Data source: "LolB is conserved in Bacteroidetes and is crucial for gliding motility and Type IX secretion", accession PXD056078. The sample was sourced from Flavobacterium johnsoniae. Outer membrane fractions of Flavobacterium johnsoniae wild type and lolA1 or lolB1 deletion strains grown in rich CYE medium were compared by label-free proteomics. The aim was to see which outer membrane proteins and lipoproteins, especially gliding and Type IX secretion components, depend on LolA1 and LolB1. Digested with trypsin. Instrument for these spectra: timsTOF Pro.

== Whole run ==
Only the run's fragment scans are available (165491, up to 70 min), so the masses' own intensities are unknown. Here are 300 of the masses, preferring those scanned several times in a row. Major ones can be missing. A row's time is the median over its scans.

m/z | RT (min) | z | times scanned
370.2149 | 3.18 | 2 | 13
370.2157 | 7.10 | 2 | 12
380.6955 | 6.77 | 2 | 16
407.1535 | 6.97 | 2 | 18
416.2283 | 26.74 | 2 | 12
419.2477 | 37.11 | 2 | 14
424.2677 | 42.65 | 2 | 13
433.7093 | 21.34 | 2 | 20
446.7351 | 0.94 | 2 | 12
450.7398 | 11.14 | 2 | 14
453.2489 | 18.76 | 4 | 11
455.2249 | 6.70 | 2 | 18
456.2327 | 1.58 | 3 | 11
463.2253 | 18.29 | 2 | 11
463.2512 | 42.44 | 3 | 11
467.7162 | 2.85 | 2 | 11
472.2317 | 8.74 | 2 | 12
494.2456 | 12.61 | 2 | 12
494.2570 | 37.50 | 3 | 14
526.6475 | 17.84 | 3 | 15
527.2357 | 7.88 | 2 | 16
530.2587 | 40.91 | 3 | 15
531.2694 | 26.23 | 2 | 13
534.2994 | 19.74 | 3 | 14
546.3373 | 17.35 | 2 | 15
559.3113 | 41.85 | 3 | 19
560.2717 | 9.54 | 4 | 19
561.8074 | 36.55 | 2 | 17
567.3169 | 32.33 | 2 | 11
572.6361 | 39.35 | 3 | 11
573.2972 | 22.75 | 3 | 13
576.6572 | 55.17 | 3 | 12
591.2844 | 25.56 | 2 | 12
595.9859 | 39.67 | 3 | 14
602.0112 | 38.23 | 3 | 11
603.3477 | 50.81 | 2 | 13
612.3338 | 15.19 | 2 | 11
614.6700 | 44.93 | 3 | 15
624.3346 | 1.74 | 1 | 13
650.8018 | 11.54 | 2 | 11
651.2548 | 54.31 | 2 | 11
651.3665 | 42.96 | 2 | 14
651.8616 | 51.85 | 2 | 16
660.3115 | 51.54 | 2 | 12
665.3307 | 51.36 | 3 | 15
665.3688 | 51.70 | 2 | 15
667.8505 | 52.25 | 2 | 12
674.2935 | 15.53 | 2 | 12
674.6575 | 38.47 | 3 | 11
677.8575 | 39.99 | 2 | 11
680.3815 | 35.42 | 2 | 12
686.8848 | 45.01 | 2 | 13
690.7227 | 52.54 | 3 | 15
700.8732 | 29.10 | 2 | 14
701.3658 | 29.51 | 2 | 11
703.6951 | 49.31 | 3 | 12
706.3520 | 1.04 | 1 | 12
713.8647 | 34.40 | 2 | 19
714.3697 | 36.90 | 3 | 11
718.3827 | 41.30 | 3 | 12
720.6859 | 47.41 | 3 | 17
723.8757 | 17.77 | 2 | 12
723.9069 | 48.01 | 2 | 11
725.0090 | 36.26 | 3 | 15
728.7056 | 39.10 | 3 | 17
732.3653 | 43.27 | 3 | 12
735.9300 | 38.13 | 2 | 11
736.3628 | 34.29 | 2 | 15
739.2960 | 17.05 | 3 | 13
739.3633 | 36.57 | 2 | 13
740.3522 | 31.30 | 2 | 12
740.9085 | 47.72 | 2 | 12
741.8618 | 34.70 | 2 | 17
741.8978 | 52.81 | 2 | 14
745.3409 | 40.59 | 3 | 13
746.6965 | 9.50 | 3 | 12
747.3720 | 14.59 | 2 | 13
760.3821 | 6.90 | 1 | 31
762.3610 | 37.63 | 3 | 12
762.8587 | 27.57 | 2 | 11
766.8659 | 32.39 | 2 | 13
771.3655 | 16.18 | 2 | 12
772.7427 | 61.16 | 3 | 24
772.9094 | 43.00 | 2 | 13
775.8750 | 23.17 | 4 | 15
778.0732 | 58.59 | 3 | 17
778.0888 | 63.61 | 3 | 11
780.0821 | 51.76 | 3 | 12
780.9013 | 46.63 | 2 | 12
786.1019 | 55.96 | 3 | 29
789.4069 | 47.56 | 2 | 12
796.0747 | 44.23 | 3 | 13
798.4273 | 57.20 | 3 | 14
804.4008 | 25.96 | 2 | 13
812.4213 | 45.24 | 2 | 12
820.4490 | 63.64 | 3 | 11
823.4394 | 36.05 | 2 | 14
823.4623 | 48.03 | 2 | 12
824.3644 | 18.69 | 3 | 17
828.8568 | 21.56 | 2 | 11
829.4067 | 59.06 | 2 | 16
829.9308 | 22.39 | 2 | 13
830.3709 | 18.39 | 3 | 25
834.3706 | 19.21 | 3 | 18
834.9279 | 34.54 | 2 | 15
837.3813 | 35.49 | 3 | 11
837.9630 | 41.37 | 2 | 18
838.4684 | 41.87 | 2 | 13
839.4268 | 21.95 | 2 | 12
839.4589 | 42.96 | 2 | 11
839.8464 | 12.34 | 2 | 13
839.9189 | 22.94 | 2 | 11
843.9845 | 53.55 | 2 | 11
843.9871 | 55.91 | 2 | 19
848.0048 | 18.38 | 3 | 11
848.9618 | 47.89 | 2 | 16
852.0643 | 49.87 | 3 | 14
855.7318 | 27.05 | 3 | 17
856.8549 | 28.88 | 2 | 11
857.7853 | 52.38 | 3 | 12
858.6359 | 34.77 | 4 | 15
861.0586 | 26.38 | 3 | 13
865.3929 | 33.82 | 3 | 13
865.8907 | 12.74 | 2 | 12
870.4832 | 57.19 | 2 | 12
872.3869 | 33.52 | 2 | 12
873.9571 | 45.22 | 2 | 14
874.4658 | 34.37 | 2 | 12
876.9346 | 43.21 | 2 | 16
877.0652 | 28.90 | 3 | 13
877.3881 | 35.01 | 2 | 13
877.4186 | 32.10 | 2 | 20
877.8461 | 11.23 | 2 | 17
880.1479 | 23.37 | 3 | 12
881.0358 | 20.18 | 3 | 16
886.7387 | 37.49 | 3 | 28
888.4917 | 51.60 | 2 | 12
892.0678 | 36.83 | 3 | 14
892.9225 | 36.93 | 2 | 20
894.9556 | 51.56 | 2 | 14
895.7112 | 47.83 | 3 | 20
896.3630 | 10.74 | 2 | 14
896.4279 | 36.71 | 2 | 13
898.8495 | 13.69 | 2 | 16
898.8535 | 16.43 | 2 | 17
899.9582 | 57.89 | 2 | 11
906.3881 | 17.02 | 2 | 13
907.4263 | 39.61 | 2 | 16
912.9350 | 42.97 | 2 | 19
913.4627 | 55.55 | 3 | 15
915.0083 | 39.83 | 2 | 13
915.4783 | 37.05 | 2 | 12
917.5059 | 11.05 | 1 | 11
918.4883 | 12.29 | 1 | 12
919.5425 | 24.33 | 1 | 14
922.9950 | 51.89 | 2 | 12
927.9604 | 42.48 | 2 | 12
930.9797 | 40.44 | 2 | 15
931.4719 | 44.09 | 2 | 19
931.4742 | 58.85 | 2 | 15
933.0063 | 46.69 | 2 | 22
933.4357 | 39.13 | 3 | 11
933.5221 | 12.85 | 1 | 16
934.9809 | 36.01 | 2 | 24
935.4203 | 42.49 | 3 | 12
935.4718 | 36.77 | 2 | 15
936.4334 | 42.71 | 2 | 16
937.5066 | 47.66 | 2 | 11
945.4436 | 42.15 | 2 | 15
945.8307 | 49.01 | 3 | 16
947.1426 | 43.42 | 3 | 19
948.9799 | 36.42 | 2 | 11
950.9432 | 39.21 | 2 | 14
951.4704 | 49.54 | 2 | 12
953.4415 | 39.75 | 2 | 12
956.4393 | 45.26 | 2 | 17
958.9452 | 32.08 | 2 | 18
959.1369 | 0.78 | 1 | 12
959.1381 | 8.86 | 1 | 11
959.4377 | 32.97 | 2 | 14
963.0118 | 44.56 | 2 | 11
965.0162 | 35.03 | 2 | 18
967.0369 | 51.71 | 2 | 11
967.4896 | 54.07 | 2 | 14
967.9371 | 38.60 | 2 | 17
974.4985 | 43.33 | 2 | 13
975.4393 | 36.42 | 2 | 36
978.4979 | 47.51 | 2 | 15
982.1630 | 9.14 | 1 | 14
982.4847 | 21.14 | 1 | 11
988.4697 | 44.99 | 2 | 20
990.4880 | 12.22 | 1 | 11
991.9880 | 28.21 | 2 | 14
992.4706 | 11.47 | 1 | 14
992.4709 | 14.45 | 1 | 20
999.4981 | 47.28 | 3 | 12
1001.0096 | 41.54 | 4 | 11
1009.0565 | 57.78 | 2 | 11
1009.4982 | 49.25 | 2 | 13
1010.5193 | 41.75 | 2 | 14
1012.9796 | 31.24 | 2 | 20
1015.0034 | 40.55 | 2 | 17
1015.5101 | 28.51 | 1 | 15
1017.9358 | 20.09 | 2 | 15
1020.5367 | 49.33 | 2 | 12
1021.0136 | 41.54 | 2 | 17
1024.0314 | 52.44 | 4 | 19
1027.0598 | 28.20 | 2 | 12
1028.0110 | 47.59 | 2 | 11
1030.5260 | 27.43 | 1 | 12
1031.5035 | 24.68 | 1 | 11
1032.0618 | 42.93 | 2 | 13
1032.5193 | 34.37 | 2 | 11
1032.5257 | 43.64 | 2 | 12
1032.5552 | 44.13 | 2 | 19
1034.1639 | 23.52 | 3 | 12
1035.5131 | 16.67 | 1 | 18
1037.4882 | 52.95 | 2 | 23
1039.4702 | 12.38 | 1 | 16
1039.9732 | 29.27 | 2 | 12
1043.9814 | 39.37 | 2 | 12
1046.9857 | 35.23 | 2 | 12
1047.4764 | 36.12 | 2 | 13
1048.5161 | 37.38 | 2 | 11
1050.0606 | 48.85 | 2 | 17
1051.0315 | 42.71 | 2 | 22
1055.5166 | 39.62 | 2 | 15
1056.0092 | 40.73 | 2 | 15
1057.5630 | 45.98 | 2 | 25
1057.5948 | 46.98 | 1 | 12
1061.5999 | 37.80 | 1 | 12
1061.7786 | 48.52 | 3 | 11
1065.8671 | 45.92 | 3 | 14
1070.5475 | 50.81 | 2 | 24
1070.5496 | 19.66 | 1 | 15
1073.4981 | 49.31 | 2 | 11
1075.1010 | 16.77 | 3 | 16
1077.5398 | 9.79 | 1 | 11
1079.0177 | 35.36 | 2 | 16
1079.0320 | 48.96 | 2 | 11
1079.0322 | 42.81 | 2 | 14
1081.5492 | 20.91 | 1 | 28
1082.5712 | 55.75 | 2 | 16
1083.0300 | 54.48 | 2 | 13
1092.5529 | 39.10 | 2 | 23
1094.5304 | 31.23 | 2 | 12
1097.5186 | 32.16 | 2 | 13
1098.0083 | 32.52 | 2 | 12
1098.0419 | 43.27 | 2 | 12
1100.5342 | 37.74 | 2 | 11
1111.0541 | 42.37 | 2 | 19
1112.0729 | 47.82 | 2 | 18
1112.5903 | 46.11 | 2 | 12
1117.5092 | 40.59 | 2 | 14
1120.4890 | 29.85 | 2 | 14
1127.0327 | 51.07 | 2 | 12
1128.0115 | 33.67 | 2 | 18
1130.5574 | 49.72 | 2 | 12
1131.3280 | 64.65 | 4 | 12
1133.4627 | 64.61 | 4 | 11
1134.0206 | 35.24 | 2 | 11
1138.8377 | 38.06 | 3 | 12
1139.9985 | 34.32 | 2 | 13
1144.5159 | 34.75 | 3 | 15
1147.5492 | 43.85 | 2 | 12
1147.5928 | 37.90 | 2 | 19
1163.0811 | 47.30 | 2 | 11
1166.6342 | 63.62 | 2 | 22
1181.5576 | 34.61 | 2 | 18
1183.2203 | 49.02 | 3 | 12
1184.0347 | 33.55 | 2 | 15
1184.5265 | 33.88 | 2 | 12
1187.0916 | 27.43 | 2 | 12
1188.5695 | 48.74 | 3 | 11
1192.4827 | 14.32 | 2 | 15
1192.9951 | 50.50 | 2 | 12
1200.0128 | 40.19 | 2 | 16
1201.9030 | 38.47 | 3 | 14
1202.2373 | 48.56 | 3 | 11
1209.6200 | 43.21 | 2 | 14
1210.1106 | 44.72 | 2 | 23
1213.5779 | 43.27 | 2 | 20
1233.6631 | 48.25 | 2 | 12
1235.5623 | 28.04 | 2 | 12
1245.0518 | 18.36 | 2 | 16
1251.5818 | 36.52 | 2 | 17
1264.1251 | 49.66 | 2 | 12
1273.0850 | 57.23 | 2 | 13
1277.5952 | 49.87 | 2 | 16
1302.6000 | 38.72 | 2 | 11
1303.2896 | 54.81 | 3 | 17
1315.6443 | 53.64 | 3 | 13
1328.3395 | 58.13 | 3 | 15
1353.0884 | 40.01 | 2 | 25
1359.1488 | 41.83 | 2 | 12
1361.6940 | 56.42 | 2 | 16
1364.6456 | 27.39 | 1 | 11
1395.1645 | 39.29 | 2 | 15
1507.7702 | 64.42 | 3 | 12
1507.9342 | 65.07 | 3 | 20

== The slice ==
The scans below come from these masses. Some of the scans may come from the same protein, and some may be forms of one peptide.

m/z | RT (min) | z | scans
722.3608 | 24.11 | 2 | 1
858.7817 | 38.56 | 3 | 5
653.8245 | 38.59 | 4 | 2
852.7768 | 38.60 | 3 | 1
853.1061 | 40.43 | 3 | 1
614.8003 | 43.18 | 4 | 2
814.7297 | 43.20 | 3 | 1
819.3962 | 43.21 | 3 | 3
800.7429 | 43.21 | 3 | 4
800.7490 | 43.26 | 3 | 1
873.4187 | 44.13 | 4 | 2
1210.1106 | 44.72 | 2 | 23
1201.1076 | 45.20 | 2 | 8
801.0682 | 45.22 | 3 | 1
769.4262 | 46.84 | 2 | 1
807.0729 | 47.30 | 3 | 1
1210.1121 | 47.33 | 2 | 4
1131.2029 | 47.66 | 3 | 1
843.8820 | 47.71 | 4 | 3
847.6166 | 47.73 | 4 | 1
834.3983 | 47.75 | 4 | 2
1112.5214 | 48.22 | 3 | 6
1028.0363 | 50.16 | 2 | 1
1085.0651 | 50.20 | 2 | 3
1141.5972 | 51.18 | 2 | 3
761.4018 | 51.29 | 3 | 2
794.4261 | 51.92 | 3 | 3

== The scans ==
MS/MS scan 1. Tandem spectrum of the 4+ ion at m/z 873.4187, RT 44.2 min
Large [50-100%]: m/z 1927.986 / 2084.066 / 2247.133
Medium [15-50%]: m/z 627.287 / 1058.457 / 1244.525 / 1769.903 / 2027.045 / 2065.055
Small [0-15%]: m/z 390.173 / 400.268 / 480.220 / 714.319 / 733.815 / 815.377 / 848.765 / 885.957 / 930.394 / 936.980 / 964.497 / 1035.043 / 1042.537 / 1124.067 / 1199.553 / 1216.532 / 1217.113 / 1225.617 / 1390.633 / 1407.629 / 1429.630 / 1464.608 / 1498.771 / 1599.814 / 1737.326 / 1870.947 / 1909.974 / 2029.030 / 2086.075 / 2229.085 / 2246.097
Call: HGGDIFSTDQWYGVGTGLTNETAGNNDLGIPKR, 0.90
From: SusC-like TonB-dependent receptor (Fjoh_0403, A5FMY7)
Explained peaks:
| m/z | ion |
|---|---|
| 2084.066 | y21 |
| 2247.133 | y22 |
| 1927.986 | y19 |
| 1244.525 | b11 |
| 1058.457 | b10 |
| 1769.903 | y17 |
| 627.287 | b6 |
| 2027.045 | y20 |
| 1042.537 | y21 2+ |
| 964.497 | y19 2+ |
| 1216.532 | a11 |
| 1870.947 | y18 |
| 1464.608 | b13 |
| 2229.085 | y22-H2O |
| 400.268 | y3 |
| 1599.814 | y15 |
| 1909.974 | y19-H2O |
| 480.220 | b5 |
| 714.319 | b7 |
| 1124.067 | y22 2+ |
| 930.394 | b9 |
| 1217.113 | y23 2+ |
| 1498.771 | y14 |
| 815.377 | b8 |

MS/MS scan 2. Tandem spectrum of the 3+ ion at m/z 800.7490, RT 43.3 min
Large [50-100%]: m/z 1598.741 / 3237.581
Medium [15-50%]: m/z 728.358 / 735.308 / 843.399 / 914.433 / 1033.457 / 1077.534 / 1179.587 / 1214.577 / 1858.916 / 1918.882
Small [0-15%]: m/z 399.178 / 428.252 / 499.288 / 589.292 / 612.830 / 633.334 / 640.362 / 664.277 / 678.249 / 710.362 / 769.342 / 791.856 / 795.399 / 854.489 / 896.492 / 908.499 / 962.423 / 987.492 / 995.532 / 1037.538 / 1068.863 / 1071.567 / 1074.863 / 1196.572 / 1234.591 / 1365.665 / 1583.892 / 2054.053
Call: NTLVNGGGVILEGVYADGT(-18.01)PNTTR, 0.10; or NTLVNGGGVILEGVYADGTPNT(-18.01)TR, 0.10; or NTLVNGGGVILEGVYADGTPNTT(-18.01)R, 0.10
Positional isomers that this scan does not fully resolve.
From: SusC-like TonB-dependent receptor (Fjoh_0403, A5FMY7), if the peptide is right
Explained peaks for the first candidate:
| m/z | ion |
|---|---|
| 914.433 | y9 |
| 843.399 | y8 |
| 1858.916 | y19 |
| 728.358 | y7 |
| 710.362 | y7-H2O |
| 428.252 | b4 |
| 2054.053 | y21-H2O |
| 908.499 | b10-NH3 |
| 795.399 | b9-NH3 |

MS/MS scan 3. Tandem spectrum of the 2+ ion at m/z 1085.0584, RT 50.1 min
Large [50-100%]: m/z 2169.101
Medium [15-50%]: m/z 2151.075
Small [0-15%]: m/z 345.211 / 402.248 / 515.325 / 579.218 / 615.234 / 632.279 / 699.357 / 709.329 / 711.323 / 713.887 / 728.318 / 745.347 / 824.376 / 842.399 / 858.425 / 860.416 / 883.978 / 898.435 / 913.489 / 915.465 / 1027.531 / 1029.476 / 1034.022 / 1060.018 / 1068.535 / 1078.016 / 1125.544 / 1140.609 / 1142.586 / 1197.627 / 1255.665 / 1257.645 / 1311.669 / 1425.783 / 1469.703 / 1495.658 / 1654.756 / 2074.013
Call: NTSTNNIIGNINPDWIGGIR, 0.90
From: SusC-like TonB-dependent receptor (Fjoh_0403, A5FMY7)
Explained peaks:
| m/z | ion |
|---|---|
| 2169.101 | precursor |
| 913.489 | y8 |
| 745.347 | b7 |
| 1311.669 | y12 |
| 402.248 | y4 |
| 1027.531 | y9 |
| 1142.586 | b11 |
| 1140.609 | y10 |
| 858.425 | b8 |
| 915.465 | b9 |
| 728.318 | b7-NH3 |
| 1125.544 | b11-NH3 |
| 615.234 | b6-NH3 |
| 898.435 | b9-NH3 |
| 515.325 | y5 |
| 1029.476 | b10 |
| 1654.756 | b15 |

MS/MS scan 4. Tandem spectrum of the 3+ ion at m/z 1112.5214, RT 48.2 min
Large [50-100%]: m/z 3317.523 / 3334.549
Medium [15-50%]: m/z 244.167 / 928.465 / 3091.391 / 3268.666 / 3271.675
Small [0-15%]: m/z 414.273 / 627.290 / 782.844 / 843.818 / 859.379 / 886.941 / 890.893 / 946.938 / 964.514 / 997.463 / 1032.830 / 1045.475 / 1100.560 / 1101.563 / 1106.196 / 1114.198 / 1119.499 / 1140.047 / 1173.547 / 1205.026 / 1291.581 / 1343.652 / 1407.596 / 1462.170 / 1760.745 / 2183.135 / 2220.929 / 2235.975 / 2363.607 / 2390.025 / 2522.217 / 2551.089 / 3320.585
Call: HGGDIFSTDQWYGVGTGLTNETAGNN(+0.98)DLGIPK, 0.45; or HGGDIFSTDQWYGVGTGLTNETAGN(+0.98)NDLGIPK, 0.40
Positional isomers that this scan does not fully resolve.
From: SusC-like TonB-dependent receptor (Fjoh_0403, A5FMY7)
Explained peaks for the first candidate:
| m/z | ion |
|---|---|
| 244.167 | y2 |
| 928.465 | y9 |
| 2235.975 | b21 |
| 627.290 | b6 |
| 886.941 | y18 2+ |
| 1045.475 | b20-NH3 2+ |
| 414.273 | y4 |
| 1760.745 | b17-H2O |
| 1343.652 | y13 |
| 1101.563 | y11 M+1 |
| 1407.596 | b12 |
| 1100.560 | y11 |

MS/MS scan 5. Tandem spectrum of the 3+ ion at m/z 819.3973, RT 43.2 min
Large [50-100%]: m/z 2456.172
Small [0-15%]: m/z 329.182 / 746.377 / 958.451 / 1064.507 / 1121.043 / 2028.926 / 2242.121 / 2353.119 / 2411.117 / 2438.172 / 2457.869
Call: NTLVNGGGVILEGVYADGTPNTTR with a calcium ion in place of two protons (+37.947 Da) (unlocalised), 0.40
From: SusC-like TonB-dependent receptor (Fjoh_0403, A5FMY7), if the peptide is right
Explained peaks:
| m/z | ion |
|---|---|
| 2456.172 | precursor |
| 2028.926 | y20 |
| 1064.507 | y21 2+ |
| 1121.043 | y22 2+ |
| 329.182 | b3 |
| 746.377 | y7 |

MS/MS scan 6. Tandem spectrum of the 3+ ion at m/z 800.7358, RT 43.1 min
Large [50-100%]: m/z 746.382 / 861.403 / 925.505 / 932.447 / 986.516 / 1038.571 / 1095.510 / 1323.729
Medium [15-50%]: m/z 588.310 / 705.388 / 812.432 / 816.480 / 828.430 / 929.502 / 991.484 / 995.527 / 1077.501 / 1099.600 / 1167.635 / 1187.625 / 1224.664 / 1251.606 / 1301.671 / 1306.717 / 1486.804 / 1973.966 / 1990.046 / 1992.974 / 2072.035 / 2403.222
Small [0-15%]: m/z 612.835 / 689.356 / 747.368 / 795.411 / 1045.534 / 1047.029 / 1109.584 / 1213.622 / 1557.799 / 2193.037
Call: NTLVNGGGVILE(-18.01)GVYADGTPNTTR, 0.30
From: SusC-like TonB-dependent receptor (Fjoh_0403, A5FMY7), if the peptide is right
Explained peaks:
| m/z | ion |
|---|---|
| 932.447 | y9 |
| 1095.510 | y10 |
| 861.403 | y8 |
| 925.505 | b10 |
| 746.382 | y7 |
| 588.310 | y5 |
| 2072.035 | y21 |
| 1077.501 | y10-H2O |
| 812.432 | b9 |
| 1251.606 | y12 |
| 689.356 | y6 |
| 795.411 | b9-NH3 |

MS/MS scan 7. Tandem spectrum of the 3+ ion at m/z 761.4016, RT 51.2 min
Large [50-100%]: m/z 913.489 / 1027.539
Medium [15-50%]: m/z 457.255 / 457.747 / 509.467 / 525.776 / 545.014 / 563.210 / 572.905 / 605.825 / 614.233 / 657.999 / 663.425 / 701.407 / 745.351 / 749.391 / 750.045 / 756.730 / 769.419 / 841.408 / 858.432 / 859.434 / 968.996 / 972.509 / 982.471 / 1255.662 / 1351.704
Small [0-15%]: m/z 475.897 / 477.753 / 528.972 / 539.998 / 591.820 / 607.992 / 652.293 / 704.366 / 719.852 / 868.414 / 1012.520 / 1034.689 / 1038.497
Relative to scan 3, the neutral mass is about 113.08 Da heavier. Shared peaks include that scan's y8 and y9. Moved by the same mass: scan 3's b7 to 858.432 (b8 here), b11 to 1255.662 (b12 here).
Call: INTSTNNIIGNINPDWIGGIR, 0.90
From: SusC-like TonB-dependent receptor (Fjoh_0403, A5FMY7)
Explained peaks:
| m/z | ion |
|---|---|
| 913.489 | y8 |
| 1027.539 | y9 |
| 1255.662 | b12 |
| 745.351 | b7 |
| 457.255 | y8 2+ |
| 701.407 | y6 |
| 968.996 | y18-NH3 2+ |
| 858.432 | b8 |
| 769.419 | y14 2+ |
| 841.408 | b8-NH3 |
| 1351.704 | b13-H2O |
| 704.366 | y13-NH3 2+ |

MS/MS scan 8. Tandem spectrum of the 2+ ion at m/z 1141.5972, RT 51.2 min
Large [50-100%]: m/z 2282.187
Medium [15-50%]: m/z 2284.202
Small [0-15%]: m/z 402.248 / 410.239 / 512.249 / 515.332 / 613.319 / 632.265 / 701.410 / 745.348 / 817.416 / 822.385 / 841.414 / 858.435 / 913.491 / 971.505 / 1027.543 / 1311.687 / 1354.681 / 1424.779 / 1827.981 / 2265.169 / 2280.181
Same neutral mass as scan 7, in a different charge state and at about the same time. Shared peaks include that scan's b7, b8, y6, y8 and y9.
Call: INTSTNNIIGNINPDWIGGIR, 0.90
From: SusC-like TonB-dependent receptor (Fjoh_0403, A5FMY7)
Explained peaks:
| m/z | ion |
|---|---|
| 2282.187 | precursor |
| 858.435 | b8 |
| 1311.687 | y12 |
| 913.491 | y8 |
| 971.505 | b9 |
| 1027.543 | y9 |
| 841.414 | b8-NH3 |
| 402.248 | y4 |
| 515.332 | y5 |
| 1424.779 | y13 |
| 701.410 | y6 |
| 745.348 | b7 |
| 512.249 | internal-PDWI |

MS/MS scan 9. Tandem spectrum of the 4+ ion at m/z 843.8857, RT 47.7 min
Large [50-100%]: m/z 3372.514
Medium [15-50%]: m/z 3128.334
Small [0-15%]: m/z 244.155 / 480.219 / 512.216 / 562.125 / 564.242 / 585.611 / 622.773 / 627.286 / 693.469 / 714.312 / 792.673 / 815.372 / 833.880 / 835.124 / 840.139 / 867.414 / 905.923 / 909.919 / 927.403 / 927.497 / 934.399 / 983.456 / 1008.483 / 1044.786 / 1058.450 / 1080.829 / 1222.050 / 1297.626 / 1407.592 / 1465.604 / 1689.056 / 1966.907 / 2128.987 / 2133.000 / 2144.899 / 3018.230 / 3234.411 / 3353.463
Call: HGGDIFSTDQWYGVGTGLTNETAGNNDLGIPK with a potassium ion in place of a proton (+37.956 Da); the site is not settled, 0.40
From: SusC-like TonB-dependent receptor (Fjoh_0403, A5FMY7), if the peptide is right
Explained peaks:
| m/z | ion |
|---|---|
| 3372.514 | precursor |
| 983.456 | y20 2+ |
| 1058.450 | b10 |
| 2128.987 | y21 |
| 622.773 | b11 2+ |
| 1407.592 | b12 |
| 1222.050 | y23 2+ |
| 480.219 | b5 |
| 815.372 | b8 |
| 714.312 | b7 |
| 927.497 | y9 |
| 627.286 | b6 |

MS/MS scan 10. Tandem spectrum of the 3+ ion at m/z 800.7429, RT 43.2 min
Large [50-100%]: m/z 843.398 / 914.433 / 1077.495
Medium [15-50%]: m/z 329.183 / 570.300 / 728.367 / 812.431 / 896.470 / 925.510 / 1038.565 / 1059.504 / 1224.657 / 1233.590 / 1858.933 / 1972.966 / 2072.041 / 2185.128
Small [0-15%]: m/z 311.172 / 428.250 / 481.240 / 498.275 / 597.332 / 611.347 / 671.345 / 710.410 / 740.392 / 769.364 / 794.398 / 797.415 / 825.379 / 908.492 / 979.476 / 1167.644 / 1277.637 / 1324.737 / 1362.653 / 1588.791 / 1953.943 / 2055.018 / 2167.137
Call: NTLVNGGGVILEGVYADGTPNT(-18.01)TR, 0.45; or NTLVNGGGVILEGVYADGTPNTT(-18.01)R, 0.45
Positional isomers that this scan does not fully resolve.
From: SusC-like TonB-dependent receptor (Fjoh_0403, A5FMY7)
Explained peaks for the first candidate:
| m/z | ion |
|---|---|
| 1077.495 | y10 |
| 843.398 | y8 |
| 914.433 | y9 |
| 1972.966 | y20 |
| 728.367 | y7 |
| 2072.041 | y21 |
| 1224.657 | b13 |
| 925.510 | b10 |
| 2185.128 | y22 |
| 1233.590 | y12 |
| 329.183 | b3 |
| 812.431 | b9 |
| 1858.933 | y19 |
| 570.300 | y5 |
| 428.250 | b4 |
| 908.492 | b10-NH3 |
| 1167.644 | b12 |
| 2055.018 | y21-NH3 |
| 1588.791 | y15 |
| 311.172 | b3-H2O |
| 825.379 | y8-H2O |
| 671.345 | y6 |
| 2167.137 | y22-H2O |

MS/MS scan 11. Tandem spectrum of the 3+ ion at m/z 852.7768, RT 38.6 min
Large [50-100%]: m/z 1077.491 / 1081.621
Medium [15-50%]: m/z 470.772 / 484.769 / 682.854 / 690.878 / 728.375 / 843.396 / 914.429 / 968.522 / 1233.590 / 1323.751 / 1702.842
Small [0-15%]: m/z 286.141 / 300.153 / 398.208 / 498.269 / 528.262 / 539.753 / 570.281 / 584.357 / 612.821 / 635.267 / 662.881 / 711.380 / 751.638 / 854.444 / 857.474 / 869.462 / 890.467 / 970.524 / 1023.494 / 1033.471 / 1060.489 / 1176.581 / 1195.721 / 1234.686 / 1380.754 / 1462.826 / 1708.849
Call: RNTLVNGGGVILEGVYADGT(-18.01)PNTTR, 0.10; or RNTLVNGGGVILEGVYADGTPNT(-18.01)TR, 0.10; or RNTLVNGGGVILEGVYADGTPNTT(-18.01)R, 0.10
Positional isomers that this scan does not fully resolve.
From: SusC-like TonB-dependent receptor (Fjoh_0403, A5FMY7), if the peptide is right
Explained peaks for the first candidate:
| m/z | ion |
|---|---|
| 1081.621 | b11 |
| 1077.491 | y10 |
| 968.522 | b10 |
| 843.396 | y8 |
| 914.429 | y9 |
| 728.375 | y7 |
| 690.878 | b14 2+ |
| 484.769 | b10 2+ |
| 1233.590 | y12 |
| 1323.751 | b13 |
| 869.462 | b9 |
| 1462.826 | b15-NH3 |
| 1060.489 | y10-NH3 |
| 1380.754 | b14 |
| 857.474 | b17 2+ |
| 398.208 | b8-NH3 2+ |
| 1176.581 | y11 |
| 286.141 | y5-NH3 2+ |
| 584.357 | b5 |

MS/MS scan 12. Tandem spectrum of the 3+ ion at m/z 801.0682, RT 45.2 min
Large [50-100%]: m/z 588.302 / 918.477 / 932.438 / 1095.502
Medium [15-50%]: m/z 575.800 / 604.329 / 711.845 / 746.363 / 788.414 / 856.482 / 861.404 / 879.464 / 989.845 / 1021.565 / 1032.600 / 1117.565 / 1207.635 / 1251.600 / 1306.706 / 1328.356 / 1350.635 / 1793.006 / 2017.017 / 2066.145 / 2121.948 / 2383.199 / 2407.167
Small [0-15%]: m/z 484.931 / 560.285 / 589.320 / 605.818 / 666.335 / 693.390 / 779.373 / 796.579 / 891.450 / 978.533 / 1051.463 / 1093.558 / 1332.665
Call: NTLVN(-17.03)GGGVILEGVYADGTPNTTR, 0.25; or N(-17.03)TLVNGGGVILEGVYADGTPNTTR, 0.10
Positional isomers that this scan does not fully resolve.
From: SusC-like TonB-dependent receptor (Fjoh_0403, A5FMY7), if the peptide is right
Explained peaks for the first candidate:
| m/z | ion |
|---|---|
| 588.302 | y5 |
| 932.438 | y9 |
| 1095.502 | y10 |
| 1306.706 | b14 |
| 861.404 | y8 |
| 1021.565 | b11 |
| 1251.600 | y12 |
| 1207.635 | b13 |
| 1093.558 | y22 2+ |
| 891.450 | b10-NH3 |

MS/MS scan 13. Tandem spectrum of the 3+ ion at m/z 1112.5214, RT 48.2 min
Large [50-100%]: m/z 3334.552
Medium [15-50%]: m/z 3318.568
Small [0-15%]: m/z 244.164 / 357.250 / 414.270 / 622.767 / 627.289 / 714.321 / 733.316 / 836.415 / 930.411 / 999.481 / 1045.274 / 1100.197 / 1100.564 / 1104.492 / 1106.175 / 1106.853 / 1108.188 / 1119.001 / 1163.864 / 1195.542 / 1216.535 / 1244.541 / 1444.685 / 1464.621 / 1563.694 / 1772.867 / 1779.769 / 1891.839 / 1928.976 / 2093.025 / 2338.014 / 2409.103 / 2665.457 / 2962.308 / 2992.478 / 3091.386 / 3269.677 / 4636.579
Call: HGGDIFSTDQWYGVGTGLTNETAGN(+0.98)NDLGIPK, 0.35; or HGGDIFSTDQWYGVGTGLTNETAGNN(+0.98)DLGIPK, 0.35; or HGGDIFSTDQWYGVGTGLTN(+0.98)ETAGNNDLGIPK, 0.10
Positional isomers that this scan does not fully resolve.
From: SusC-like TonB-dependent receptor (Fjoh_0403, A5FMY7)
Explained peaks for the first candidate:
| m/z | ion |
|---|---|
| 1100.564 | y11 |
| 1928.976 | y20 |
| 1891.839 | b18 |
| 1444.685 | y14 |
| 244.164 | y2 |
| 1464.621 | b13 |
| 622.767 | b11 2+ |
| 414.270 | y4 |
| 714.321 | b7 |
| 1195.542 | b23-H2O 2+ |
| 1563.694 | b14 |
| 357.250 | y3 |
| 1244.541 | b11 |
| 2962.308 | b29-NH3 |
| 1772.867 | y18 |
| 930.411 | b9 |
| 1106.853 | precursor-NH3 3+ |
| 627.289 | b6 |
| 1216.535 | a11 |

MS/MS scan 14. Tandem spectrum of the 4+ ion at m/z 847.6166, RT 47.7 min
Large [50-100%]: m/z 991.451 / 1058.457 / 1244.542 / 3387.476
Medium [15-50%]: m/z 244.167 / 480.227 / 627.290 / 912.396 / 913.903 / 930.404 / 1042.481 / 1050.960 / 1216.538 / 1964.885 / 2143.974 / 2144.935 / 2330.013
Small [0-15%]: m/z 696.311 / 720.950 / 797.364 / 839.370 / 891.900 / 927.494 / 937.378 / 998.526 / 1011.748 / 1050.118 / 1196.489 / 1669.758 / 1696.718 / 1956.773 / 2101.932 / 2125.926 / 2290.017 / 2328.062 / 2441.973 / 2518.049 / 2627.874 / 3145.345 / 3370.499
Call: HGGDIFSTDQWYGVGTGLTNETAGNNDLGIPK with an iron(III) ion in place of three protons (+52.911 Da); the site is not settled, 0.40
From: SusC-like TonB-dependent receptor (Fjoh_0403, A5FMY7), if the peptide is right
Explained peaks:
| m/z | ion |
|---|---|
| 3387.476 | precursor |
| 1058.457 | b10 |
| 1244.542 | b11 |
| 627.290 | b6 |
| 1216.538 | a11 |
| 2330.013 | y22 |
| 930.404 | b9 |
| 2143.974 | y21 |
| 480.227 | b5 |
| 912.396 | b9-H2O |
| 244.167 | y2 |
| 797.364 | b8-H2O |
| 696.311 | b7-H2O |
| 927.494 | y9 |
| 998.526 | y10 |
| 2125.926 | y21-H2O |
| 2518.049 | b24 |

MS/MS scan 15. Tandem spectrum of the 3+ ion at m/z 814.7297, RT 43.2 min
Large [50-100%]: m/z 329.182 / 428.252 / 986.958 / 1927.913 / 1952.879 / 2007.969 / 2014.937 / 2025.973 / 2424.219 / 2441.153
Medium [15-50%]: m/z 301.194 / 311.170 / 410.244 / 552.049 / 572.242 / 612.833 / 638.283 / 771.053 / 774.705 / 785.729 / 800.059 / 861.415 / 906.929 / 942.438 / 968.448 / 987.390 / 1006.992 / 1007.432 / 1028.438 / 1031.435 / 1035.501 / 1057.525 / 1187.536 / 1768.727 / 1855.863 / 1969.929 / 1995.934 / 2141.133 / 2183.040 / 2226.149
Call: unassigned

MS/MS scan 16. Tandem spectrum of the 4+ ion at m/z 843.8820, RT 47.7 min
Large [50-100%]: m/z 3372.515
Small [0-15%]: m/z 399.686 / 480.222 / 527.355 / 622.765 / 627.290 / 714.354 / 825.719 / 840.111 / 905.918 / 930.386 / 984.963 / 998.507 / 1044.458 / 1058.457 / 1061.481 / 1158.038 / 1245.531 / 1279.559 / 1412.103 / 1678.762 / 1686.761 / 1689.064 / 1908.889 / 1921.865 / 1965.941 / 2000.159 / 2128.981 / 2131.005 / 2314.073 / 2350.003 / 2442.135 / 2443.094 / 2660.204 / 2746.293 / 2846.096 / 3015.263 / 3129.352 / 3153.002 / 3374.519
Call: HGGDIFSTDQWYGVGTGLTNETAGNNDLGIPK and a calcium ion in place of two protons (+37.947 Da), position not fixed by the fragments, 0.40
From: SusC-like TonB-dependent receptor (Fjoh_0403, A5FMY7), if the peptide is right
Explained peaks:
| m/z | ion |
|---|---|
| 3372.515 | precursor |
| 3129.352 | b30 |
| 2128.981 | y21 |
| 1965.941 | y20 |
| 1686.761 | precursor 2+ |
| 1058.457 | b10 |
| 527.355 | y5 |
| 1908.889 | y19 |
| 2443.094 | y23 |
| 627.290 | b6 |
| 1158.038 | y22 2+ |
| 930.386 | b9 |
| 622.765 | b11 2+ |
| 480.222 | b5 |
| 998.507 | y10 |
| 1279.559 | y24 2+ |

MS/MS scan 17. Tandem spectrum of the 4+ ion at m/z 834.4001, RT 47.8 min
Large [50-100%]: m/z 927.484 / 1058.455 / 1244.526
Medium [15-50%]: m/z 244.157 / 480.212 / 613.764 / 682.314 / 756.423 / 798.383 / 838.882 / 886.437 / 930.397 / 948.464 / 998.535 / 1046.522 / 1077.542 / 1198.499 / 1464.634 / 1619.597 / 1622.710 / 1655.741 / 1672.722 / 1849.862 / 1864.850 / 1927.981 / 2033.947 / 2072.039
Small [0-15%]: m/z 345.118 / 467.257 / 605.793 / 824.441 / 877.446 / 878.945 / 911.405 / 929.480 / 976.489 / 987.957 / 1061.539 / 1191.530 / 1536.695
Compared with scan 1, the neutral mass is about 156.07 Da lighter. Shared peaks include scan 1's b5, b9, b10, b11 and b13. Moved by the same mass: scan 1's y21 to 1927.981 (y20 here).
Call: HGGDIFSTDQWYGVGTGLTNETAGNNDLGIPK, 0.90
From: SusC-like TonB-dependent receptor (Fjoh_0403, A5FMY7)
Explained peaks:
| m/z | ion |
|---|---|
| 1244.526 | b11 |
| 1058.455 | b10 |
| 927.484 | y9 |
| 1927.981 | y20 |
| 480.212 | b5 |
| 613.764 | b11-H2O 2+ |
| 930.397 | b9 |
| 1464.634 | b13 |
| 756.423 | y7 |
| 886.437 | y18 2+ |
| 998.535 | y10 |
| 987.957 | b19-H2O 2+ |
| 877.446 | y18-H2O 2+ |

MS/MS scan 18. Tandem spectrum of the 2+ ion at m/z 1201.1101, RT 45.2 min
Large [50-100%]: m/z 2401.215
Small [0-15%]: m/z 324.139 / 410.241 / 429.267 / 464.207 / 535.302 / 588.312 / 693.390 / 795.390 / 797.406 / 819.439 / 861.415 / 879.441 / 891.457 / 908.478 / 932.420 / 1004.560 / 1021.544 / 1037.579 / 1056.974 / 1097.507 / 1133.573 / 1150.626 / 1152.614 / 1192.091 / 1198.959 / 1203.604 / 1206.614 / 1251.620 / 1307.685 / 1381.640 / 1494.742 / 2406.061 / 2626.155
Call: NTLVN(-17.03)GGGVILEGVYADGTPNTTR, 0.25; or N(-17.03)TLVNGGGVILEGVYADGTPNTTR, 0.10
Positional isomers that this scan does not fully resolve.
From: SusC-like TonB-dependent receptor (Fjoh_0403, A5FMY7), if the peptide is right
Explained peaks for the first candidate:
| m/z | ion |
|---|---|
| 2401.215 | precursor |
| 908.478 | b10 |
| 588.312 | y5 |
| 1150.626 | b12 |
| 1251.620 | y12 |
| 795.390 | b9 |
| 1192.091 | precursor-H2O 2+ |
| 1133.573 | b12-NH3 |
| 1004.560 | b11-NH3 |
| 891.457 | b10-NH3 |
| 861.415 | y8 |
| 410.241 | b4-H2O |

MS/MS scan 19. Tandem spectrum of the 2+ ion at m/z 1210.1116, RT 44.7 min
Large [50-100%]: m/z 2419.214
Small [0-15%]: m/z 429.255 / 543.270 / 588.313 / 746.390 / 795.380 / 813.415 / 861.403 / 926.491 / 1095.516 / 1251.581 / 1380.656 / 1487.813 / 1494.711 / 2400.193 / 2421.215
Call: NTLVN(+0.98)GGGVILEGVYADGTPNTTR, 0.75; or N(+0.98)TLVNGGGVILEGVYADGTPNTTR, 0.10
Positional isomers that this scan does not fully resolve.
From: SusC-like TonB-dependent receptor (Fjoh_0403, A5FMY7)
Explained peaks for the first candidate:
| m/z | ion |
|---|---|
| 2419.214 | precursor |
| 588.313 | y5 |
| 813.415 | b9 |
| 1251.581 | y12 |
| 861.403 | y8 |
| 926.491 | b10 |
| 543.270 | b5 |
| 1095.516 | y10 |
| 1380.656 | y13 |
| 795.380 | y15-NH3 2+ |
| 746.390 | y7 |

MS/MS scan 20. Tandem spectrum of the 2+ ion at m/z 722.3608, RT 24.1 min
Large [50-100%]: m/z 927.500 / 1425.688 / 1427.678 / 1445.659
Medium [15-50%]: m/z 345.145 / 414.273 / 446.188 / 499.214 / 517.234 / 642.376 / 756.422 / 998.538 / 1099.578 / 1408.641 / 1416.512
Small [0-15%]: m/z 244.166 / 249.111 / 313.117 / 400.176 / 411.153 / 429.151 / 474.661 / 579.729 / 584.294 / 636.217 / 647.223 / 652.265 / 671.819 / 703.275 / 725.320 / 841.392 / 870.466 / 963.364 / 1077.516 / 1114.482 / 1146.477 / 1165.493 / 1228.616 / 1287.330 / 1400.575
Against scan 17, the neutral mass is about 1890.86 Da lighter. The peaks in common include scan 17's y7, y9 and y10.
Call: TNETAGNNDLGIPK, 0.99
From: SusC-like TonB-dependent receptor (Fjoh_0403, A5FMY7)
Explained peaks:
| m/z | ion |
|---|---|
| 927.500 | y9 |
| 499.214 | b5-H2O |
| 414.273 | y4 |
| 1099.578 | y11 |
| 446.188 | b4 |
| 642.376 | y6 |
| 998.538 | y10 |
| 345.145 | b3 |
| 756.422 | y7 |
| 517.234 | b5 |
| 1228.616 | y12 |
| 870.466 | y8 |
| 244.166 | y2 |

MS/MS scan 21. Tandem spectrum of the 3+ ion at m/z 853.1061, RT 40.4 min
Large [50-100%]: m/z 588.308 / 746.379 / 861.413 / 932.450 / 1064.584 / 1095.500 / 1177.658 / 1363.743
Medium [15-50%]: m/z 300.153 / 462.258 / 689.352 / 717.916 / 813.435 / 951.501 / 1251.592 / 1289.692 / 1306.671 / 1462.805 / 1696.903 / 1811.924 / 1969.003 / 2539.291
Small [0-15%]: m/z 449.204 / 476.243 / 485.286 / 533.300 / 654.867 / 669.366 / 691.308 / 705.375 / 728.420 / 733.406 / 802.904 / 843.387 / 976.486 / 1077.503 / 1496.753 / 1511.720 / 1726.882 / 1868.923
Call: RNTLVN(-17.03)GGGVILEGVYADGTPNTTR, 0.55; or RN(-17.03)TLVNGGGVILEGVYADGTPNTTR, 0.15
Positional isomers that this scan does not fully resolve.
From: SusC-like TonB-dependent receptor (Fjoh_0403, A5FMY7), if the peptide is right
Explained peaks for the first candidate:
| m/z | ion |
|---|---|
| 1363.743 | b14 |
| 588.308 | y5 |
| 861.413 | y8 |
| 1095.500 | y10 |
| 1064.584 | b11 |
| 1177.658 | b12 |
| 932.450 | y9 |
| 746.379 | y7 |
| 951.501 | b10 |
| 1462.805 | b15 |
| 1811.924 | b18 |
| 1289.692 | b13-NH3 |
| 1251.592 | y12 |
| 813.435 | b16 2+ |
| 1696.903 | b17 |
| 689.352 | y6 |
| 300.153 | internal-LEG |
| 1868.923 | b19 |
| 843.387 | y8-H2O |
| 976.486 | b20-H2O 2+ |
| 485.286 | b4 |
| 449.204 | internal-EGVY |
| 1077.503 | y10-H2O |

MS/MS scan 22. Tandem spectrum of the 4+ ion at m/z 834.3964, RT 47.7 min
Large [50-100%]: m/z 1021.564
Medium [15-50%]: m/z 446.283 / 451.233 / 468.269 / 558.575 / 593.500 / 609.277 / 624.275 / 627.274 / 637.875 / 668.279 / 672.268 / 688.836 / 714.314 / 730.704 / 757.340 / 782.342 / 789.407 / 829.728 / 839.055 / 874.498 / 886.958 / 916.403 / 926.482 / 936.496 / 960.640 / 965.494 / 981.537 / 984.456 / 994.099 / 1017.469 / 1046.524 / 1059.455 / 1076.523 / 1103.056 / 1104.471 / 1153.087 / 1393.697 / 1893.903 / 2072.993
Call: HGGDIFSTDQWYGVGTGLTNETAGNNDLGIPK, 0.60
From: SusC-like TonB-dependent receptor (Fjoh_0403, A5FMY7), if the peptide is right
Explained peaks:
| m/z | ion |
|---|---|
| 2072.993 | y21-H2O |
| 609.277 | b6-H2O |
| 782.342 | b14 2+ |
| 714.314 | b7 |

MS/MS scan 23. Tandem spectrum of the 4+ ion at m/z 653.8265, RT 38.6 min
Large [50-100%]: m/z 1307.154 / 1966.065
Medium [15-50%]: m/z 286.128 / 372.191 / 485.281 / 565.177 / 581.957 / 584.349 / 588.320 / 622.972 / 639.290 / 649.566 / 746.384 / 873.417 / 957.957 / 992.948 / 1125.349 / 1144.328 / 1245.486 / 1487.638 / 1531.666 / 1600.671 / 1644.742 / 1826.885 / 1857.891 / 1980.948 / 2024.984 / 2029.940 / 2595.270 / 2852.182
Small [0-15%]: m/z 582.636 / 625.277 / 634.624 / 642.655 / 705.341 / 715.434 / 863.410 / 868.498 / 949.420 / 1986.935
Call: RNTLVNGGGVILEGVYADGTPNTTR with a potassium ion in place of a proton (+37.956 Da); the site is not settled, 0.40
From: SusC-like TonB-dependent receptor (Fjoh_0403, A5FMY7), if the peptide is right
Explained peaks:
| m/z | ion |
|---|---|
| 584.349 | b5 |
| 485.281 | b4 |
| 649.566 | precursor-NH3 4+ |
| 1531.666 | y14 |
| 1644.742 | y15 |
| 957.957 | y19 2+ |
| 2024.984 | b20 |
| 746.384 | y7 |
| 588.320 | y5 |
| 1857.891 | y18 |
| 863.410 | y16-H2O 2+ |
| 949.420 | y19-NH3 2+ |

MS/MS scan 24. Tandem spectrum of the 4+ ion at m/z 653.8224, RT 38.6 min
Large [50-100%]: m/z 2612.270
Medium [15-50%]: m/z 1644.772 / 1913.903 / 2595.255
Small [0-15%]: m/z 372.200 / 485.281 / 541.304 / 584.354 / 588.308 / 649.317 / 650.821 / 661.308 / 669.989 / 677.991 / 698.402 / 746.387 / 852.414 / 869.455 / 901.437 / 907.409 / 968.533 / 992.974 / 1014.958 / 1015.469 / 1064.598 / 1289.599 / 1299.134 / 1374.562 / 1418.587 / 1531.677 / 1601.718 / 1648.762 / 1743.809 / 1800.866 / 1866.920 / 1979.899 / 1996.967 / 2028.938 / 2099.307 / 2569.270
Call: RNTLVNGGGVILEGVYADGTPNTTR with a calcium ion in place of two protons (+37.947 Da); the site is not settled, 0.40
From: SusC-like TonB-dependent receptor (Fjoh_0403, A5FMY7), if the peptide is right
Explained peaks:
| m/z | ion |
|---|---|
| 2612.270 | precursor |
| 1644.772 | y15 |
| 584.354 | b5 |
| 869.455 | b9 |
| 485.281 | b4 |
| 968.533 | b10 |
| 1531.677 | y14 |
| 588.308 | y5 |
| 2028.938 | y20 |
| 372.200 | b3 |
| 1866.920 | b18 |
| 649.317 | precursor-H2O 4+ |
| 1418.587 | y13 |
| 1014.958 | y20 2+ |
| 1743.809 | y16 |
| 1800.866 | y17 |
| 746.387 | y7 |
| 1064.598 | b11-NH3 |
| 698.402 | b6 |
| 541.304 | b11 2+ |

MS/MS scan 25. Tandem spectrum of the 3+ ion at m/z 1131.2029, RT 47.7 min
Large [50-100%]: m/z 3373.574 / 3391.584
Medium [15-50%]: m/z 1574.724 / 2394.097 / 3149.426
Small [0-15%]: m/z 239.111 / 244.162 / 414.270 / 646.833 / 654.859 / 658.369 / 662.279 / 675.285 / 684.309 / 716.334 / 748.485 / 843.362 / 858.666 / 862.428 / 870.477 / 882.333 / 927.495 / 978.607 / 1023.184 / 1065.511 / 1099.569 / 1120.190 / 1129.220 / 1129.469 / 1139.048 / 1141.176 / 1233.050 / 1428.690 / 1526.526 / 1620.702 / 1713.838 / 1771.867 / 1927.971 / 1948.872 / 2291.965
Call: H(+57.02)GGDIFSTDQWYGVGTGLTNETAGNNDLGIPK, 0.35
From: SusC-like TonB-dependent receptor (Fjoh_0403, A5FMY7), if the peptide is right
Explained peaks:
| m/z | ion |
|---|---|
| 3391.584 | precursor |
| 1574.724 | b30 2+ |
| 2394.097 | b22 |
| 1771.867 | y18 |
| 244.162 | y2 |
| 1927.971 | y20 |
| 1620.702 | b14 |
| 1233.050 | b23 2+ |
| 1948.872 | b18 |
| 414.270 | y4 |
| 1099.569 | y11 |
| 870.477 | y8 |
| 927.495 | y9 |
| 1139.048 | y22 2+ |
| 684.309 | b6 |

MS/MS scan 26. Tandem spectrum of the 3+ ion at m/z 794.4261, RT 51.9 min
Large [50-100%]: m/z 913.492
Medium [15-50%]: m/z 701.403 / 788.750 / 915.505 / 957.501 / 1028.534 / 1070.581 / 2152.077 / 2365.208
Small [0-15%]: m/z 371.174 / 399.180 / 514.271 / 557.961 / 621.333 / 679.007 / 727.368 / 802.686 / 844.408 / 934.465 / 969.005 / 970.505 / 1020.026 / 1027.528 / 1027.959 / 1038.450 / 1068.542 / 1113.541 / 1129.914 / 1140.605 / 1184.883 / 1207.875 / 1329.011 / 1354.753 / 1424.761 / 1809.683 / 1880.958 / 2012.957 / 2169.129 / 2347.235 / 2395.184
Relative to scan 7, this peptide measures about 99.07 Da heavier. Recurring here: scan 7's y6, y8 and y9. Moved by the same mass: scan 7's b7 to 844.408 (b8 here), b8 to 957.501 (b9 here), b12 to 1354.753 (b13 here).
Call: VINTSTNNIIGNINPDWIGGIR, 0.90
From: SusC-like TonB-dependent receptor (Fjoh_0403, A5FMY7)
Explained peaks:
| m/z | ion |
|---|---|
| 913.492 | y8 |
| 957.501 | b9 |
| 1070.581 | b10 |
| 2152.077 | y20-NH3 |
| 788.750 | precursor-NH3 3+ |
| 701.403 | y6 |
| 2169.129 | y20 |
| 514.271 | y9 2+ |
| 1027.528 | y9 |
| 1354.753 | b13 |
| 844.408 | b8 |
| 1140.605 | y10 |
| 969.005 | y18-NH3 2+ |
| 1424.761 | y13 |

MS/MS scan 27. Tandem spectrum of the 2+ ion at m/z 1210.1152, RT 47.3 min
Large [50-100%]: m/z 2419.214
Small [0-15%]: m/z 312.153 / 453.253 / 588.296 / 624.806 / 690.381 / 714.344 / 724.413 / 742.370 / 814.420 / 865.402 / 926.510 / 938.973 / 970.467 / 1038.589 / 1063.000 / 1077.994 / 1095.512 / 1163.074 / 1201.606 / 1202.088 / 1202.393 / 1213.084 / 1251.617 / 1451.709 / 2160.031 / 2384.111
Call: NTLVN(+0.98)GGGVILEGVYADGTPNTTR, 0.40; or N(+0.98)TLVNGGGVILEGVYADGTPNTTR, 0.15
Positional isomers that this scan does not fully resolve.
From: SusC-like TonB-dependent receptor (Fjoh_0403, A5FMY7), if the peptide is right
Explained peaks for the first candidate:
| m/z | ion |
|---|---|
| 2419.214 | precursor |
| 1201.606 | precursor-NH3 2+ |
| 926.510 | b10 |
| 938.973 | y19 2+ |
| 1251.617 | y12 |
| 714.344 | b8 |
| 312.153 | b3-NH3 |
| 1095.512 | y10 |

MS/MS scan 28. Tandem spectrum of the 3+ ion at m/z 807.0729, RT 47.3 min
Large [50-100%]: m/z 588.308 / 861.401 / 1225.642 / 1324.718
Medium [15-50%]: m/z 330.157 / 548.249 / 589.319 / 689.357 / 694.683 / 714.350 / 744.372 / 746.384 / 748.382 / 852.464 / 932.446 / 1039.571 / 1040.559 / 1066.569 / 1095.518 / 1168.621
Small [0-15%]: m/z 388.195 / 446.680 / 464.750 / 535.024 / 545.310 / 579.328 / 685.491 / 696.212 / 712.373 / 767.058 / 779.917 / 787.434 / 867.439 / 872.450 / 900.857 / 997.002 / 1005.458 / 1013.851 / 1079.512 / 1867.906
Call: NTLVN(+0.98)GGGVILEGVYADGTPNTTR, 0.55; or N(+0.98)TLVNGGGVILEGVYADGTPNTTR, 0.35
Positional isomers that this scan does not fully resolve.
From: SusC-like TonB-dependent receptor (Fjoh_0403, A5FMY7)
Explained peaks for the first candidate:
| m/z | ion |
|---|---|
| 1324.718 | b14 |
| 861.401 | y8 |
| 588.308 | y5 |
| 1225.642 | b13 |
| 932.446 | y9 |
| 746.384 | y7 |
| 548.249 | y10 2+ |
| 1095.518 | y10 |
| 689.357 | y6 |
| 1039.571 | b11 |
| 1168.621 | b12 |
| 714.350 | b8 |

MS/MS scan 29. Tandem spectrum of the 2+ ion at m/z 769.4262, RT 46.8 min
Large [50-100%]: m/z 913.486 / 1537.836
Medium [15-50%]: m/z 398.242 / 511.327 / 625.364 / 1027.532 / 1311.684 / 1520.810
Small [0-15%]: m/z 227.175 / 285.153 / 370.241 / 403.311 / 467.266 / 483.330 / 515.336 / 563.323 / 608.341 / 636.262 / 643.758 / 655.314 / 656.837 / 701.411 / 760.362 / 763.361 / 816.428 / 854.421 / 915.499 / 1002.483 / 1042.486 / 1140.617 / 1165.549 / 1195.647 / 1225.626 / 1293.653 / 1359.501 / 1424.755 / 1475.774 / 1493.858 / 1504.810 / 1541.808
Compared with scan 3, the neutral mass is about 631.26 Da lighter. The peaks in common include scan 3's y5, y8, y9, y10 and y12. Moved by the same mass: that scan's b11 to 511.327 (b5 here).
Call: IIGNINPDWIGGIR, 0.99
From: SusC-like TonB-dependent receptor (Fjoh_0403, A5FMY7)
Explained peaks:
| m/z | ion |
|---|---|
| 913.486 | y8 |
| 1027.532 | y9 |
| 398.242 | b4 |
| 625.364 | b6 |
| 1311.684 | y12 |
| 511.327 | b5 |
| 483.330 | a5 |
| 1424.755 | y13 |
| 1140.617 | y10 |
| 608.341 | b6-NH3 |
| 701.411 | y6 |
| 1293.653 | y12-H2O |
| 227.175 | b2 |
| 816.428 | y7 |
| 515.336 | y5 |

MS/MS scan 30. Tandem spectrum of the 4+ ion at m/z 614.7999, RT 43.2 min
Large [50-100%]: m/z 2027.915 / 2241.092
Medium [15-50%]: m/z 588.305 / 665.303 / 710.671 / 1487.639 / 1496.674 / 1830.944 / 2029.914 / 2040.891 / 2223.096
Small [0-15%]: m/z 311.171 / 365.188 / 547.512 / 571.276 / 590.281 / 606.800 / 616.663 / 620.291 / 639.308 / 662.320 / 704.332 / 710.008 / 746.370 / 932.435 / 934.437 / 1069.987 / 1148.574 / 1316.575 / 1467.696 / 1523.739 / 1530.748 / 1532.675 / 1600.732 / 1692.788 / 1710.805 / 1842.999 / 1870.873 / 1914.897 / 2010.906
Call: NTLVNGGGVILEGVYADGTPNTTR with a calcium ion in place of two protons (+37.947 Da) (unlocalised), 0.40
From: SusC-like TonB-dependent receptor (Fjoh_0403, A5FMY7), if the peptide is right
Explained peaks:
| m/z | ion |
|---|---|
| 2241.092 | y22 |
| 588.305 | y5 |
| 2223.096 | y22-H2O |
| 1914.897 | y19 |
| 1710.805 | b17 |
| 2010.906 | y20-H2O |
| 746.370 | y7 |
| 639.308 | b7-NH3 |
| 1692.788 | b17-H2O |
| 311.171 | b3-H2O |
| 571.276 | y5-NH3 |
| 932.435 | y9 |

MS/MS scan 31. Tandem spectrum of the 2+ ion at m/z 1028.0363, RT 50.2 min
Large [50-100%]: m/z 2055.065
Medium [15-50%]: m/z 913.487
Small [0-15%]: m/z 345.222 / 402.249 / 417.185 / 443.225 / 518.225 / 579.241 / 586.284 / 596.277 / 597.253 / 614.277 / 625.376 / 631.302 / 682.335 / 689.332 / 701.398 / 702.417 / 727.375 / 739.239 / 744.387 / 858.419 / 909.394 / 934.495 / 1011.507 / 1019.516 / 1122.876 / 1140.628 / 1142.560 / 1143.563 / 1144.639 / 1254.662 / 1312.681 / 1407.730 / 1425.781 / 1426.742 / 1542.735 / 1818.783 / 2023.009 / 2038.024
Against scan 3, this peptide measures about 114.04 Da lighter. Shared peaks include scan 3's y4, y8 and y10. Shifted by that mass: that scan's b7 to 631.302 (b6 here), b8 to 744.387 (b7 here).
Call: TSTNNIIGNINPDWIGGIR, 0.99
From: SusC-like TonB-dependent receptor (Fjoh_0403, A5FMY7)
Explained peaks:
| m/z | ion |
|---|---|
| 2055.065 | precursor |
| 913.487 | y8 |
| 631.302 | b6 |
| 614.277 | b6-NH3 |
| 727.375 | b7-NH3 |
| 402.249 | y4 |
| 701.398 | y6 |
| 1011.507 | b10-NH3 |
| 1019.516 | precursor-NH3 2+ |
| 443.225 | internal-TNNI |
| 744.387 | b7 |
| 1143.563 | b11 M+1 |
| 1142.560 | b11 |
| 1140.628 | y10 |
| 518.225 | b5 |
| 345.222 | y3 |
| 1254.662 | y11 |
| 1407.730 | y13-NH3 |

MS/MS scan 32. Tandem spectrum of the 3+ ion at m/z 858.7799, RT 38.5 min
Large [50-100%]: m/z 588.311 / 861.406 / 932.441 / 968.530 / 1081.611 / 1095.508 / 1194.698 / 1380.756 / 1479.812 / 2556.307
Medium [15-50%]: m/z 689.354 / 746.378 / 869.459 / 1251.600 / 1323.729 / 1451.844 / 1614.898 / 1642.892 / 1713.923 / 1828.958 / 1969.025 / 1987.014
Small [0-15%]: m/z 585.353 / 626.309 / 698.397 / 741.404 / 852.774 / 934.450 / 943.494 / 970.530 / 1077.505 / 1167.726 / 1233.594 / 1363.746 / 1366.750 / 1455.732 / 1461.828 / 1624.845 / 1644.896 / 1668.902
Call: RNTLVNGGGVILEGVYADGTPNTTR, 0.99
From: SusC-like TonB-dependent receptor (Fjoh_0403, A5FMY7)
Explained peaks:
| m/z | ion |
|---|---|
| 1479.812 | b15 |
| 1380.756 | b14 |
| 1095.508 | y10 |
| 588.311 | y5 |
| 1081.611 | b11 |
| 861.406 | y8 |
| 932.441 | y9 |
| 1194.698 | b12 |
| 968.530 | b10 |
| 1323.729 | b13 |
| 746.378 | y7 |
| 1642.892 | b16 |
| 1987.014 | b20 |
| 1828.958 | b18 |
| 1713.923 | b17 |
| 869.459 | b9 |
| 689.354 | y6 |
| 1251.600 | y12 |
| 1969.025 | b20-H2O |
| 1614.898 | a16 |
| 1461.828 | b15-H2O |
| 1077.505 | y10-H2O |
| 1363.746 | b14-NH3 |
| 626.309 | y12 2+ |
| 698.397 | b6 |
| 1233.594 | y12-H2O |
| 943.494 | b19 2+ |
| 852.774 | precursor-H2O 3+ |

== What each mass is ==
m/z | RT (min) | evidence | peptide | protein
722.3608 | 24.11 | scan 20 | TNETAGNNDLGIPK | SusC-like TonB-dependent receptor (A5FMY7)
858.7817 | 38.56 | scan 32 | RNTLVNGGGVILEGVYADGTPNTTR | SusC-like TonB-dependent receptor (A5FMY7)
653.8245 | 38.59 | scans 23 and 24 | RNTLVNGGGVILEGVYADGTPNTTR with a calcium ion in place of two protons (+37.947 Da) (unlocalised) (only a guess) | SusC-like TonB-dependent receptor (A5FMY7), if the peptide is right
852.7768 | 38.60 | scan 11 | RNTLVNGGGVILEGVYADGT(-18.01)PNTTR (only a guess) | SusC-like TonB-dependent receptor (A5FMY7), if the peptide is right
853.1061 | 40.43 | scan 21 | RNTLVN(-17.03)GGGVILEGVYADGTPNTTR (uncertain) | SusC-like TonB-dependent receptor (A5FMY7), if the peptide is right
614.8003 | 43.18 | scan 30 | NTLVNGGGVILEGVYADGTPNTTR, carrying a calcium ion in place of two protons (+37.947 Da) at an undetermined site (only a guess) | SusC-like TonB-dependent receptor (A5FMY7), if the peptide is right
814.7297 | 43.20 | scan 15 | not assigned | -
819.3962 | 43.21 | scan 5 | NTLVNGGGVILEGVYADGTPNTTR with a calcium ion in place of two protons (+37.947 Da) (unlocalised) (only a guess) | SusC-like TonB-dependent receptor (A5FMY7), if the peptide is right
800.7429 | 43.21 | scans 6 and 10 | NTLVNGGGVILEGVYADGTPNT(-18.01)TR (site uncertain) | SusC-like TonB-dependent receptor (A5FMY7)
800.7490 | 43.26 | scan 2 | NTLVNGGGVILEGVYADGT(-18.01)PNTTR (only a guess) | SusC-like TonB-dependent receptor (A5FMY7), if the peptide is right
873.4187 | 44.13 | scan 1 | HGGDIFSTDQWYGVGTGLTNETAGNNDLGIPKR | SusC-like TonB-dependent receptor (A5FMY7)
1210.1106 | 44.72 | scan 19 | NTLVN(+0.98)GGGVILEGVYADGTPNTTR (site uncertain) | SusC-like TonB-dependent receptor (A5FMY7)
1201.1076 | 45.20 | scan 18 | NTLVN(-17.03)GGGVILEGVYADGTPNTTR (only a guess) | SusC-like TonB-dependent receptor (A5FMY7), if the peptide is right
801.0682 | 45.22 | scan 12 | NTLVN(-17.03)GGGVILEGVYADGTPNTTR (only a guess) | SusC-like TonB-dependent receptor (A5FMY7), if the peptide is right
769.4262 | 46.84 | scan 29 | IIGNINPDWIGGIR | SusC-like TonB-dependent receptor (A5FMY7)
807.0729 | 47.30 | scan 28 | NTLVN(+0.98)GGGVILEGVYADGTPNTTR (site uncertain) | SusC-like TonB-dependent receptor (A5FMY7)
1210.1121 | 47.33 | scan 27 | NTLVN(+0.98)GGGVILEGVYADGTPNTTR (only a guess) | SusC-like TonB-dependent receptor (A5FMY7), if the peptide is right
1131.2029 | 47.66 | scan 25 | H(+57.02)GGDIFSTDQWYGVGTGLTNETAGNNDLGIPK (only a guess) | SusC-like TonB-dependent receptor (A5FMY7), if the peptide is right
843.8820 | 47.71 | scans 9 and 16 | HGGDIFSTDQWYGVGTGLTNETAGNNDLGIPK and a calcium ion in place of two protons (+37.947 Da), position not fixed by the fragments (only a guess) | SusC-like TonB-dependent receptor (A5FMY7), if the peptide is right
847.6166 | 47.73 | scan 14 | HGGDIFSTDQWYGVGTGLTNETAGNNDLGIPK with an iron(III) ion in place of three protons (+52.911 Da); the site is not settled (only a guess) | SusC-like TonB-dependent receptor (A5FMY7), if the peptide is right
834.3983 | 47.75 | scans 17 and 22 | HGGDIFSTDQWYGVGTGLTNETAGNNDLGIPK | SusC-like TonB-dependent receptor (A5FMY7)
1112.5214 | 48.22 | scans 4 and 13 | HGGDIFSTDQWYGVGTGLTNETAGNN(+0.98)DLGIPK (site uncertain) | SusC-like TonB-dependent receptor (A5FMY7)
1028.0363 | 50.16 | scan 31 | TSTNNIIGNINPDWIGGIR | SusC-like TonB-dependent receptor (A5FMY7)
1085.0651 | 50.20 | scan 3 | NTSTNNIIGNINPDWIGGIR | SusC-like TonB-dependent receptor (A5FMY7)
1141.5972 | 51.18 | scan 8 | INTSTNNIIGNINPDWIGGIR | SusC-like TonB-dependent receptor (A5FMY7)
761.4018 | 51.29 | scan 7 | INTSTNNIIGNINPDWIGGIR | SusC-like TonB-dependent receptor (A5FMY7)
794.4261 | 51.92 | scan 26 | VINTSTNNIIGNINPDWIGGIR | SusC-like TonB-dependent receptor (A5FMY7)

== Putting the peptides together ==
- Scans 1, 3, 4, 7, 8, 10, 13, 17, 19, 20, 26, 28, 29, 31 and 32: 10 peptides of SusC-like TonB-dependent receptor (Fjoh_0403, A5FMY7). These scans cover residues 883-904 and 922-978 of its 1083 residues. Scans 2, 5, 6, 9, 11, 12, 14, 16, 18, 21, 22, 23, 24, 25, 27 and 30 may belong here too.